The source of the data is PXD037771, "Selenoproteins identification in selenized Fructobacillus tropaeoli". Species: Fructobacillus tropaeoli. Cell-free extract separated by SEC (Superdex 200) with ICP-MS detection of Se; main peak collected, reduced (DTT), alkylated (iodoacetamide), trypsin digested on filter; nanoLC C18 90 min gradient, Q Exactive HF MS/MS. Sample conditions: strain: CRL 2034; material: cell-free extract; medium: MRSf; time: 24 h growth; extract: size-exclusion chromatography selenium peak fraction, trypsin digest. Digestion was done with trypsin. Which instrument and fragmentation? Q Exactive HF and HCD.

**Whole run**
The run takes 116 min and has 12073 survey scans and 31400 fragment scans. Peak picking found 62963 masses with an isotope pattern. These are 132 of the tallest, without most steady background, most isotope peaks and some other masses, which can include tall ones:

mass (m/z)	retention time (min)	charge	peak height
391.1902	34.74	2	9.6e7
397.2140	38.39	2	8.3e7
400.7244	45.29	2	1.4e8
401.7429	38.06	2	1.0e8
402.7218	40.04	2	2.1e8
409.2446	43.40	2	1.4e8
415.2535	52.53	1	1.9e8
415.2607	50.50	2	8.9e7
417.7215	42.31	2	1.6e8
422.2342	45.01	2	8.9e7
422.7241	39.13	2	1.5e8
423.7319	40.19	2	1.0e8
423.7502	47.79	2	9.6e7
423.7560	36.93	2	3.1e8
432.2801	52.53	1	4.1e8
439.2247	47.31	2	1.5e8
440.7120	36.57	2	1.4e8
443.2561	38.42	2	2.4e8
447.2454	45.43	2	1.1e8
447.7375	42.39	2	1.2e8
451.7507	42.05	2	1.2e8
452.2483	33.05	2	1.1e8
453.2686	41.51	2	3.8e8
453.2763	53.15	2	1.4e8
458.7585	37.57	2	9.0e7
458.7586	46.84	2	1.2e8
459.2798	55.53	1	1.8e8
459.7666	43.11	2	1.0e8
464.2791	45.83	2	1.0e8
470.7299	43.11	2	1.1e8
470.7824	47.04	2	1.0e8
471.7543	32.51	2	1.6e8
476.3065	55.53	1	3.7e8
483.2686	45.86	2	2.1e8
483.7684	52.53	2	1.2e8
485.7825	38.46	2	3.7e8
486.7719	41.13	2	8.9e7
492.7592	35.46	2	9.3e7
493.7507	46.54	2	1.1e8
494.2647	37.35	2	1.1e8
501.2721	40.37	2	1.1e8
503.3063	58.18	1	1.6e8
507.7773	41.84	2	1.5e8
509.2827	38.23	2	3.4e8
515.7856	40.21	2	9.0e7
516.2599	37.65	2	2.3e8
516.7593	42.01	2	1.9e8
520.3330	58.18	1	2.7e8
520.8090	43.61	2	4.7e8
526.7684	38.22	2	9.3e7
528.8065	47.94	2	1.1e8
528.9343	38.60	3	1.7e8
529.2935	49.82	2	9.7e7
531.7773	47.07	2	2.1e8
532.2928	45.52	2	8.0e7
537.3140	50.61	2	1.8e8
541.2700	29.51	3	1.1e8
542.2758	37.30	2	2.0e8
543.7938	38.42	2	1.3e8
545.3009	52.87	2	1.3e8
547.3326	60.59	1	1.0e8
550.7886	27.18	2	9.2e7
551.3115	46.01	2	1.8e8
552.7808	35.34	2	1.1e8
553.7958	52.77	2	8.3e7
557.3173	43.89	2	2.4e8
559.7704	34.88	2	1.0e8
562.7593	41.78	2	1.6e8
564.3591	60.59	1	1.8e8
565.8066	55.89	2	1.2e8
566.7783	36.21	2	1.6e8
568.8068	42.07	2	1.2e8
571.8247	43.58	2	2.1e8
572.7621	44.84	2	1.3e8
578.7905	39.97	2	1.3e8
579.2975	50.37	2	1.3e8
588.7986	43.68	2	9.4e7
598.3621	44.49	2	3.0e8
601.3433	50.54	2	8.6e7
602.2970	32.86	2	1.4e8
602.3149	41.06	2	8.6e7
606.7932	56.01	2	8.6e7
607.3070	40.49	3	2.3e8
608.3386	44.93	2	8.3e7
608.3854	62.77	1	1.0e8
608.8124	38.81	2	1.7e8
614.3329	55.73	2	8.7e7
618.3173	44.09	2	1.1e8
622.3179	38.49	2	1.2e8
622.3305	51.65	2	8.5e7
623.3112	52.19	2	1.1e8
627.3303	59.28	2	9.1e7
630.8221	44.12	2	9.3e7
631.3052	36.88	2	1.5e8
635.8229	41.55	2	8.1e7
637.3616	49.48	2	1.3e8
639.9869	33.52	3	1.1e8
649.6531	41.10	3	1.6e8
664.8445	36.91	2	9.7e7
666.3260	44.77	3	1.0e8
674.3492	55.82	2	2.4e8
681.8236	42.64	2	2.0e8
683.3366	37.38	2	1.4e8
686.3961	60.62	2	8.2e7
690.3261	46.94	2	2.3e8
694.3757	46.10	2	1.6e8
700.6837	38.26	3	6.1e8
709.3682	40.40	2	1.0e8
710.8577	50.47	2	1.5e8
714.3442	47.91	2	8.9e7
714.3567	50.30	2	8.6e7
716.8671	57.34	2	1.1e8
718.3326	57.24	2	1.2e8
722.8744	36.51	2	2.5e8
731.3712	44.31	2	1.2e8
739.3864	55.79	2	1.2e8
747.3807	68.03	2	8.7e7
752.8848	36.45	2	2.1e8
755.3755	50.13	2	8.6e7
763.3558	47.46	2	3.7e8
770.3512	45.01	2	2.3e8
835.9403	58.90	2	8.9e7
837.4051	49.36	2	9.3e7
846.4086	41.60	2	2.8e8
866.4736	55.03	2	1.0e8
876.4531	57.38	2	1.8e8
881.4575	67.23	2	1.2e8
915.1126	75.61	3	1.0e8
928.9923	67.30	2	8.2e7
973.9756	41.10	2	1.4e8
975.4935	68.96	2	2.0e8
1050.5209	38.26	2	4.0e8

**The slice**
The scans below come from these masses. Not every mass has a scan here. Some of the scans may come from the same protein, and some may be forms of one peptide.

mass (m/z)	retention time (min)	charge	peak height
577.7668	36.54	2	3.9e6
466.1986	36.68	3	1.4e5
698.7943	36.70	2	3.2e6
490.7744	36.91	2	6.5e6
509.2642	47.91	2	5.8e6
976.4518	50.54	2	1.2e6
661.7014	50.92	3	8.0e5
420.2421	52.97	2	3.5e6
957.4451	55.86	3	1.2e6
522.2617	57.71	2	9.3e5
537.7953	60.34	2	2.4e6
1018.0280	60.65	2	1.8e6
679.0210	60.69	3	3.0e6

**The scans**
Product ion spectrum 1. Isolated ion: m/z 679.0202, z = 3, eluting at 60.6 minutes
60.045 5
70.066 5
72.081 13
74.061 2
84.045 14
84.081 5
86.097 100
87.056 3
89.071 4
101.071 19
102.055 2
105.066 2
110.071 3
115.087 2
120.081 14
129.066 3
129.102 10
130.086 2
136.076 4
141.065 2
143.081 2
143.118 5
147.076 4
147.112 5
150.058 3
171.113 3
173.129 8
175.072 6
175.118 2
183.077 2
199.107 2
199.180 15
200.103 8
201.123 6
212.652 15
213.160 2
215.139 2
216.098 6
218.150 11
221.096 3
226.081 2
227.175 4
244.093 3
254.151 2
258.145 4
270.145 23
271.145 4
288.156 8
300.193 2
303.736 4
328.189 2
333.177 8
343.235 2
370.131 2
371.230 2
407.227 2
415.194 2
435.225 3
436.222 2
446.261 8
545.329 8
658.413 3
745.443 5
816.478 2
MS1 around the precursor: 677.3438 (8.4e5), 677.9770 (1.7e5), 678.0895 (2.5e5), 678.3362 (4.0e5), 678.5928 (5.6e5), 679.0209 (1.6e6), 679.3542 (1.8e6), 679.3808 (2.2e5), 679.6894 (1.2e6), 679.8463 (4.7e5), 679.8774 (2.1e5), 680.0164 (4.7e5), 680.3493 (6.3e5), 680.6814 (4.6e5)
Interpretation: SSLFGNQSQAQAASIVLDAK [high]
Explained peaks: 147.112 y1+ +K | 74.061 y1++ | 218.150 y2+ +A | 333.177 y3+ +D | 446.261 y4+ +L | 545.329 y5+ +V | 658.413 y6+ +I | 745.443 y7+ +S | 816.478 y8+ +A | 175.072 b2+ +SS | 288.156 b3+ +L | 435.225 b4+ +F | 129.102 y1-H2O+ | 130.086 y1-NH3+ | 201.123 y2-NH3+ | 270.145 b3-H2O+ | 60.045 a1+ | 147.076 a2+ | 407.227 a4+ | 115.087 internal AA-CO | 143.081 internal AA | 200.103 internal QA | 213.160 internal IV | 216.098 internal QS | 300.193 internal SIV | 328.189 internal VLD | 371.230 internal ASIV | 415.194 internal QSQA | 72.081 imm. V | 84.045 imm. Q-NH3 | 84.081 imm. K-NH3 | 86.097 imm. L/I | 87.056 imm. N | 101.071 imm. Q | 120.081 imm. F

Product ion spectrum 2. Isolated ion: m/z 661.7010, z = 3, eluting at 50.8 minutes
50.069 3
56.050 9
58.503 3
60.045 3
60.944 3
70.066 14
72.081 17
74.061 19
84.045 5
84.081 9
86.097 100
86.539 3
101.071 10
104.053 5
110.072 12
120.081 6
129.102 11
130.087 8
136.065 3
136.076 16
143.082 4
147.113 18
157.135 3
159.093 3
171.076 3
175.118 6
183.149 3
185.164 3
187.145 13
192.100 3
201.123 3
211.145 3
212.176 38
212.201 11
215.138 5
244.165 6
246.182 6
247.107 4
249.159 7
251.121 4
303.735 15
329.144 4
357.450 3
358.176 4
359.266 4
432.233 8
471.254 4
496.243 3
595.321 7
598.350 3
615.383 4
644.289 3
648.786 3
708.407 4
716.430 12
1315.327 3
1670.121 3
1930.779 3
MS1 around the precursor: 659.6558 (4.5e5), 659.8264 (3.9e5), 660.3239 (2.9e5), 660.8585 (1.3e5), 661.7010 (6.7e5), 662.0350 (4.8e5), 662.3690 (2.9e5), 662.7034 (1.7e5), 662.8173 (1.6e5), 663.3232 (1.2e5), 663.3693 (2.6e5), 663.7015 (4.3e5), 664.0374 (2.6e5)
Interpretation: LTGSHVISGGGSTITQQLVK [high]
Explained peaks: 147.113 y1+ +K | 74.061 y1++ | 246.182 y2+ +V | 359.266 y3+ +L | 244.165 y4++ +Q | 615.383 y5+ +Q | 716.430 y6+ +T | 215.138 b2+ +LT | 595.321 b6+ | 708.407 b7+ +I | 129.102 y1-H2O+ | 130.087 y1-NH3+ | 598.350 y5-NH3+ | 187.145 a2+ | 201.123 internal IS | 471.254 internal ITQQ | 60.045 imm. S | 72.081 imm. V | 84.045 imm. Q-NH3 | 84.081 imm. K-NH3 | 86.097 imm. L/I | 101.071 imm. Q | 110.072 imm. H

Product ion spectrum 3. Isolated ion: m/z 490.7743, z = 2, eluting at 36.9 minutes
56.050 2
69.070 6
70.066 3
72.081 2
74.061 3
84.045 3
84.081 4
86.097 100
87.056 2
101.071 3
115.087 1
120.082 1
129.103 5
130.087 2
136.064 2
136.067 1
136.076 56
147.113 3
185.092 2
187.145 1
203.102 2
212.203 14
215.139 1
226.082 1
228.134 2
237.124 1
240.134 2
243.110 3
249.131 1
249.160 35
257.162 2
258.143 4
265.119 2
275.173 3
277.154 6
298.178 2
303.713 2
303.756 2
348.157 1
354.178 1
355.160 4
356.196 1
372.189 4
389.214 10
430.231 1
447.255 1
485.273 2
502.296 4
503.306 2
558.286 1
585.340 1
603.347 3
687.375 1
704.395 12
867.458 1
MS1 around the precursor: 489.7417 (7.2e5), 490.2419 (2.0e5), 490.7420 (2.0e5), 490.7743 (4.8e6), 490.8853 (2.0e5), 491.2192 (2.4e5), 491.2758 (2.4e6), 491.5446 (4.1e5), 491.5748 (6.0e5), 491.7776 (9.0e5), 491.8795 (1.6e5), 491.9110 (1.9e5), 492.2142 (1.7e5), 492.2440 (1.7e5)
Interpretation: IYTTLNQK [high]
Explained peaks: 147.113 y1+ +K | 275.173 y2+ +Q | 389.214 y3+ +N | 502.296 y4+ +L | 603.347 y5+ +T | 704.395 y6+ +T | 867.458 y7+ +Y | 277.154 b2+ +IY | 129.103 y1-H2O+ | 130.087 y1-NH3+ | 257.162 y2-H2O+ | 258.143 y2-NH3+ | 372.189 y3-NH3+ | 485.273 y4-NH3+ | 585.340 y5-H2O+ | 687.375 y6-NH3+ | 249.160 a2+ | 185.092 internal TT-H2O | 187.145 internal TL-CO | 203.102 internal TT | 215.139 internal TL | 228.134 internal LN | 237.124 internal YT-CO | 243.110 internal NQ | 265.119 internal YT | 356.196 internal LNQ | 430.231 internal TTLN | 74.061 imm. T | 84.045 imm. Q-NH3 | 84.081 imm. K-NH3 | 86.097 imm. L/I | 87.056 imm. N | 101.071 imm. Q | 136.076 imm. Y

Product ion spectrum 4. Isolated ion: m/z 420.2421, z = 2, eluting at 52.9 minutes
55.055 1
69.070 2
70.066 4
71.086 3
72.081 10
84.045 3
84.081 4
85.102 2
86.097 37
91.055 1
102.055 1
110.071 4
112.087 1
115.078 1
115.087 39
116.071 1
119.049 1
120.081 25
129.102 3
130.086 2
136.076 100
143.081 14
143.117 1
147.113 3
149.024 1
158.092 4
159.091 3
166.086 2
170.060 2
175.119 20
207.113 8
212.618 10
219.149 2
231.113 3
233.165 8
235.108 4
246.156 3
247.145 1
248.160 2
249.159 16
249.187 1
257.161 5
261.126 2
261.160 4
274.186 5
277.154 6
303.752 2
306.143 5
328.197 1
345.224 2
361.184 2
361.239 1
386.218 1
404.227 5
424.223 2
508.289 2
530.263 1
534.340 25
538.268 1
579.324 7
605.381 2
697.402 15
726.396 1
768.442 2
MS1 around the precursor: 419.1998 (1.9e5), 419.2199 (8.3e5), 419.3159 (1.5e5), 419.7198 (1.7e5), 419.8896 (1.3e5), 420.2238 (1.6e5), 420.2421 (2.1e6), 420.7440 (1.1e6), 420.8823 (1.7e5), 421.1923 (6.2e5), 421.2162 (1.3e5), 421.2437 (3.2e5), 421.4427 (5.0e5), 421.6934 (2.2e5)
Interpretation: AAYLFVR [medium]
Explained peaks: 175.119 y1+ +R | 274.186 y2+ +V | 534.340 y4+ +LF | 697.402 y5+ +Y | 768.442 y6+ +A | 143.081 b2+ +AA | 306.143 b3+ +Y | 158.092 y1-NH3+ | 257.161 y2-NH3+ | 404.227 y3-NH3+ | 115.087 a2+ | 207.113 internal AY-CO | 219.149 internal FV-CO | 235.108 internal AY | 247.145 internal FV | 249.159 internal YL-CO | 277.154 internal YL | 424.223 internal YLF | 72.081 imm. V | 86.097 imm. L/I | 112.087 imm. R-NH3 | 120.081 imm. F | 136.076 imm. Y
Looks chimeric with: IFAYGIR (2+), giving 261.160 b2+ | 345.224 y3+ | 508.289 y4+ | 579.324 y5+ | 726.396 y6+

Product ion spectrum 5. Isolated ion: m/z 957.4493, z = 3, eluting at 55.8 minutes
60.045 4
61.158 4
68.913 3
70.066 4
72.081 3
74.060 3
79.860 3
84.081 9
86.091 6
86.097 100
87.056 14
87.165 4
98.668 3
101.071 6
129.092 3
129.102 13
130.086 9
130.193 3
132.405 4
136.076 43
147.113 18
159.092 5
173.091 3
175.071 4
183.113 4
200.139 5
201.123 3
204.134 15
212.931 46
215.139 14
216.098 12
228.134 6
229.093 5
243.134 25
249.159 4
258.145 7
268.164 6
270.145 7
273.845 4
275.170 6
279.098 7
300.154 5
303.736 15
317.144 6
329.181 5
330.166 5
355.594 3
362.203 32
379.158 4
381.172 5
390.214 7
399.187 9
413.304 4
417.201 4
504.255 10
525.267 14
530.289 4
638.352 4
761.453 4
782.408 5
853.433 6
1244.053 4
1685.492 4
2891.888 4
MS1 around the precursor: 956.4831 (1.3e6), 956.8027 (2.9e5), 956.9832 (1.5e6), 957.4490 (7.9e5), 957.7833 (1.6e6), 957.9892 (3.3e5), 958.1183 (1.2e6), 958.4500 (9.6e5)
Interpretation: LESSLSQTTNIYDSSNNYAGSLYSQK [fairly high]
Explained peaks: 147.113 y1+ +K | 74.060 y1++ | 275.170 y2+ +Q | 362.203 y3+ +S | 525.267 y4+ +Y | 638.352 y5+ +L | 782.408 y7+ +GS | 853.433 y8+ +A | 243.134 b2+ +LE | 330.166 b3+ +S | 417.201 b4+ +S | 530.289 b5+ +L | 129.102 y1-H2O+ | 130.086 y1-NH3+ | 258.145 y2-NH3+ | 173.091 y3-NH3++ | 399.187 b4-H2O+ | 215.139 a2+ | 175.071 internal SS | 183.113 internal SL-H2O | 200.139 internal NI-CO | 201.123 internal SL | 216.098 internal SQ | 228.134 internal NI | 229.093 internal NN | 279.098 internal YD | 317.144 internal SQT | 329.181 internal LSQ | 379.158 internal YSQ | 60.045 imm. S | 84.081 imm. K-NH3 | 86.097 imm. L/I | 87.056 imm. N | 101.071 imm. Q | 136.076 imm. Y

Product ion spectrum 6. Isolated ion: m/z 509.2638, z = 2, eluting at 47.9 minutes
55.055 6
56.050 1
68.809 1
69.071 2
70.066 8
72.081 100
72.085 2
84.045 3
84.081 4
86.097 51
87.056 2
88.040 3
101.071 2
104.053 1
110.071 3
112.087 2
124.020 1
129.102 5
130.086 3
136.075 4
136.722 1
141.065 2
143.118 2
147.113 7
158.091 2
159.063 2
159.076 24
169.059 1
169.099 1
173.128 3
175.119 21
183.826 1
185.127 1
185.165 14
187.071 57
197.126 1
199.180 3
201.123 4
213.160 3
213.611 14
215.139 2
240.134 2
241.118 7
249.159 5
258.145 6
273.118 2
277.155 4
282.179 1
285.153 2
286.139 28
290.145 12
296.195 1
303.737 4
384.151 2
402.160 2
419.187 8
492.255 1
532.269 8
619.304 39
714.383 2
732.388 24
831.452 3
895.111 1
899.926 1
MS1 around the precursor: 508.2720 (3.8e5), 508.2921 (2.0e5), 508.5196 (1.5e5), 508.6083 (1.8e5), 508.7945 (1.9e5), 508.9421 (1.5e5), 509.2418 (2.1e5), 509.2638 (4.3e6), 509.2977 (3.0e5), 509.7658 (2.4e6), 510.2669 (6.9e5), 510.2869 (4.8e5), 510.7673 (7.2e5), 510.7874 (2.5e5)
Interpretation: DAVLSIEDR [high]
Explained peaks: 175.119 y1+ +R | 290.145 y2+ +D | 419.187 y3+ +E | 532.269 y4+ +I | 619.304 y5+ +S | 732.388 y6+ +L | 831.452 y7+ +V | 187.071 b2+ +DA | 286.139 b3+ +V | 158.091 y1-NH3+ | 273.118 y2-NH3+ | 402.160 y3-NH3+ | 714.383 y6-H2O+ | 169.059 b2-H2O+ | 88.040 a1+ | 159.076 a2+ | 258.145 a3+ | 173.128 internal LS-CO | 185.165 internal VL-CO | 201.123 internal LS | 213.160 internal VL | 72.081 imm. V | 84.045 imm. E-H2O | 86.097 imm. L/I | 112.087 imm. R-NH3

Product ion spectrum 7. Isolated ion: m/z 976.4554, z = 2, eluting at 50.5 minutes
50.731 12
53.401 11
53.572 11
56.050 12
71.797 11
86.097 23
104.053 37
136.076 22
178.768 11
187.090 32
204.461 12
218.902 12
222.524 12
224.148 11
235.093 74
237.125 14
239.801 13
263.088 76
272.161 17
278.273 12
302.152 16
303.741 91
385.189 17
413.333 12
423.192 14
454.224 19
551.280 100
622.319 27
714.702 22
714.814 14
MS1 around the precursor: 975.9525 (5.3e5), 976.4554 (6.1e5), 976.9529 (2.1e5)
Interpretation: MMLGTYTSGTGTGAAPSGYK picked at isotope +1 [low]
Explained peaks: 454.224 y4+ | 551.280 y5+ +P | 622.319 y6+ +A | 263.088 b2+ +MM | 235.093 a2+ | 272.161 internal LGT | 302.152 internal MLG | 86.097 imm. L/I | 104.053 imm. M | 136.076 imm. Y

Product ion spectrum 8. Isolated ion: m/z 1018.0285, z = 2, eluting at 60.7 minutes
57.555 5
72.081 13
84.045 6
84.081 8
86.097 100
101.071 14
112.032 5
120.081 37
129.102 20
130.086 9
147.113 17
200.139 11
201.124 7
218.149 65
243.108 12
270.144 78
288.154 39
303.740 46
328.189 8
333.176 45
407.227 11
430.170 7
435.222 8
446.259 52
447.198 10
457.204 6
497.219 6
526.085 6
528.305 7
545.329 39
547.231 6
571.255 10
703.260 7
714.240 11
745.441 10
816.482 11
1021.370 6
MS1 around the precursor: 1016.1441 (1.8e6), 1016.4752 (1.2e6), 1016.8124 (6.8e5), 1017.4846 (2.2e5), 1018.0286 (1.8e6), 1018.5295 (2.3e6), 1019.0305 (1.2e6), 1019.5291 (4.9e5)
Same neutral mass as scan 1, in a different charge state and at about the same time. Recurring here: that scan's b4+, y1+, y2+, y3+, y4+, y5+, y7+ and y8+.
Interpretation: SSLFGNQSQAQAASIVLDAK [fairly high]
Explained peaks: 147.113 y1+ +K | 218.149 y2+ +A | 333.176 y3+ +D | 446.259 y4+ +L | 545.329 y5+ +V | 745.441 y7+ +SI | 816.482 y8+ +A | 288.154 b3+ +SSL | 435.222 b4+ +F | 129.102 y1-H2O+ | 130.086 y1-NH3+ | 200.139 y2-H2O+ | 201.124 y2-NH3+ | 528.305 y5-NH3+ | 270.144 b3-H2O+ | 407.227 a4+ | 243.108 internal NQ | 447.198 internal FGNQ | 72.081 imm. V | 84.045 imm. Q-NH3 | 84.081 imm. K-NH3 | 86.097 imm. L/I | 101.071 imm. Q | 120.081 imm. F

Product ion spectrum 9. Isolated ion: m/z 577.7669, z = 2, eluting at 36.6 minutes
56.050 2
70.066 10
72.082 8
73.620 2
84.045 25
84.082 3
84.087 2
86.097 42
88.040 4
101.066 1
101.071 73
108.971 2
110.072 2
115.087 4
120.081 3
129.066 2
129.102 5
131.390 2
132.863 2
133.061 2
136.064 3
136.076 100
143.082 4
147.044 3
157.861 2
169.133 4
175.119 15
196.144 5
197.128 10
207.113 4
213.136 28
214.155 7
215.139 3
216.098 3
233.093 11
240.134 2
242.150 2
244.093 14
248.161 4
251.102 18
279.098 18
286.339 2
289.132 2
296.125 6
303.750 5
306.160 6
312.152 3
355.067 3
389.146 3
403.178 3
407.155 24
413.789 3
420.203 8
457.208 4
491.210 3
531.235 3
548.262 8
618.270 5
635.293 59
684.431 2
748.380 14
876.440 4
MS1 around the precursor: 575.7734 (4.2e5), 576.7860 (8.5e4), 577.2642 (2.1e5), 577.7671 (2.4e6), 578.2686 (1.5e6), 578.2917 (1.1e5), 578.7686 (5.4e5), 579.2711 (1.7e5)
Interpretation: YDQISQNMR [high]
Explained peaks: 175.119 y1+ +R | 306.160 y2+ +M | 420.203 y3+ +N | 548.262 y4+ +Q | 635.293 y5+ +S | 748.380 y6+ +I | 876.440 y7+ +Q | 279.098 b2+ +YD | 407.155 b3+ +Q | 289.132 y2-NH3+ | 403.178 y3-NH3+ | 531.235 y4-NH3+ | 618.270 y5-NH3+ | 389.146 b3-H2O+ | 251.102 a2+ | 214.155 internal QI-CO | 216.098 internal SQ | 242.150 internal QI | 244.093 internal DQ | 84.045 imm. Q-NH3 | 86.097 imm. L/I | 88.040 imm. D | 101.071 imm. Q | 136.076 imm. Y

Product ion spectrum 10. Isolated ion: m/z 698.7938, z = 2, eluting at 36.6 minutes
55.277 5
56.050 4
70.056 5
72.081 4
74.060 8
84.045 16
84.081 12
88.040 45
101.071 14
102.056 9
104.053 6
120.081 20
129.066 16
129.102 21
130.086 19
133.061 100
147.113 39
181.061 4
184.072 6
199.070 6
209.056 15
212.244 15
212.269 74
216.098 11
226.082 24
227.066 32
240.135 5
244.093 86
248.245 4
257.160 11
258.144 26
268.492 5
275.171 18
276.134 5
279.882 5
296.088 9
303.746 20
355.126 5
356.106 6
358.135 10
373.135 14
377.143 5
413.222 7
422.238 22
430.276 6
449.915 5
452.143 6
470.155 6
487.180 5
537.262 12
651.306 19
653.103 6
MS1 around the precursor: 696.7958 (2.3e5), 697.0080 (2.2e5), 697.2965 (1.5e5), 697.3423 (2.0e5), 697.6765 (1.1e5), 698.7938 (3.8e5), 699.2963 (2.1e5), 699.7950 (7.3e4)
Interpretation: DQENMQNDFQK [high]
Explained peaks: 147.113 y1+ +K | 275.171 y2+ +Q | 422.238 y3+ +F | 537.262 y4+ +D | 651.306 y5+ +N | 244.093 b2+ +DQ | 373.135 b3+ +E | 487.180 b4+ +N | 129.102 y1-H2O+ | 130.086 y1-NH3+ | 257.160 y2-H2O+ | 258.144 y2-NH3+ | 226.082 b2-H2O+ | 227.066 b2-NH3+ | 355.126 b3-H2O+ | 356.106 b3-NH3+ | 470.155 b4-NH3+ | 88.040 a1+ | 216.098 a2+ | 276.134 internal FQ | 358.135 internal QND | 377.143 internal NDF | 84.045 imm. E-H2O | 84.081 imm. K-NH3 | 101.071 imm. Q | 102.056 imm. E | 104.053 imm. M | 120.081 imm. F

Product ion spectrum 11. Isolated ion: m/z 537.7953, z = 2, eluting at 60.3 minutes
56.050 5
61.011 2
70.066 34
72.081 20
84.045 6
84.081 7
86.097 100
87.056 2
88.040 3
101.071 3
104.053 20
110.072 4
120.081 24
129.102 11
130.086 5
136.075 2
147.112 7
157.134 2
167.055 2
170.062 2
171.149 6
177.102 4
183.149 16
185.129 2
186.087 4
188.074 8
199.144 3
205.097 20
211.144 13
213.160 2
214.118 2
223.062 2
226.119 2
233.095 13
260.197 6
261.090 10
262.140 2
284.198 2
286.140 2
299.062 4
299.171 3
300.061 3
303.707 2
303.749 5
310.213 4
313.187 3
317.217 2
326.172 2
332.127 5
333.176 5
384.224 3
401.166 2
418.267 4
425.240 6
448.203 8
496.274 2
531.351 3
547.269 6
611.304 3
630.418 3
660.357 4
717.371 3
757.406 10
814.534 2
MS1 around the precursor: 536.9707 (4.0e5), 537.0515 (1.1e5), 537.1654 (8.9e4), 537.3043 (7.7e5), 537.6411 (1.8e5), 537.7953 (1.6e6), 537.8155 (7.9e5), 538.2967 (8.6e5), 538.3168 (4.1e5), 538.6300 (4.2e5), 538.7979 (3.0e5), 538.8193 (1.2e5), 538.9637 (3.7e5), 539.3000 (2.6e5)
Interpretation: FGLPLVDADK [high]
Explained peaks: 147.112 y1+ +K | 262.140 y2+ +D | 333.176 y3+ +A | 448.203 y4+ +D | 547.269 y5+ +V | 660.357 y6+ +L | 757.406 y7+ +P | 205.097 b2+ +FG | 129.102 y1-H2O+ | 130.086 y1-NH3+ | 177.102 a2+ | 183.149 internal LP-CO | 211.144 internal LP | 213.160 internal LV | 286.140 internal VDA | 310.213 internal PLV | 401.166 internal VDAD | 425.240 internal PLVD | 496.274 internal PLVDA | 611.304 internal PLVDAD | 70.066 imm. P | 72.081 imm. V | 84.081 imm. K-NH3 | 86.097 imm. L/I | 88.040 imm. D | 120.081 imm. F
Looks chimeric with: MEALVLTGLK (2+), giving 260.197 y2+ | 261.090 b2+ | 317.217 y3+ | 332.127 b3+ | 418.267 y4+ | 531.351 y5+ | 630.418 y6+ | 814.534 y8+

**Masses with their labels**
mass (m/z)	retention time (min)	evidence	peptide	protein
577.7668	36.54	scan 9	YDQISQNMR	Peptidoglycan transglycosylase/transpeptidas e (MrcB) (A0ABN9YPG0)
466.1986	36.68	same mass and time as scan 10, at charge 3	DQENMQNDFQK	Peptidoglycan transglycosylase/transpeptidas e (MrcB) (A0ABN9YPG0)
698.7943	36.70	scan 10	DQENMQNDFQK	Peptidoglycan transglycosylase/transpeptidas e (MrcB) (A0ABN9YPG0)
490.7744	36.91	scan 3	IYTTLNQK	Peptidoglycan transglycosylase/transpeptidas e (MrcB) (A0ABN9YPG0)
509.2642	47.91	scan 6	DAVLSIEDR	Peptidoglycan transglycosylase/transpeptidas e (MrcB) (A0ABN9YPG0)
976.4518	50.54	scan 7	MMLGTYTSGTGTGAAPSGYK picked at isotope +1 (uncertain)	Peptidoglycan transglycosylase/transpeptidas e (MrcB) (A0ABN9YPG0), if the peptide is right
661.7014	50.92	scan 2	LTGSHVISGGGSTITQQLVK	Peptidoglycan transglycosylase/transpeptidas e (MrcB) (A0ABN9YPG0)
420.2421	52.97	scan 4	AAYLFVR (uncertain)	Peptidoglycan transglycosylase/transpeptidas e (MrcB) (A0ABN9YPG0), if the peptide is right
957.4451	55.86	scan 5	LESSLSQTTNIYDSSNNYAGSLYSQK	Peptidoglycan transglycosylase/transpeptidas e (MrcB) (A0ABN9YPG0)
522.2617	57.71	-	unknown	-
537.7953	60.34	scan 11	FGLPLVDADK	Peptidoglycan transglycosylase/transpeptidas e (MrcB) (A0ABN9YPG0)
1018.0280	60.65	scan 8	SSLFGNQSQAQAASIVLDAK	Peptidoglycan transglycosylase/transpeptidas e (MrcB) (A0ABN9YPG0)
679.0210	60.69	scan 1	SSLFGNQSQAQAASIVLDAK	Peptidoglycan transglycosylase/transpeptidas e (MrcB) (A0ABN9YPG0)

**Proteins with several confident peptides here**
- Scans 1, 2, 3, 5, 6, 8, 9, 10 and 11: 8 peptides of Peptidoglycan transglycosylase/transpeptidas e (MrcB) (R53137_KAKDMLNK_00607, A0ABN9YPG0). These scans cover residues 56-81, 87-104, 129-148, 312-350 and 462-471 of its 691 residues. Scans 4 and 7 may belong here too.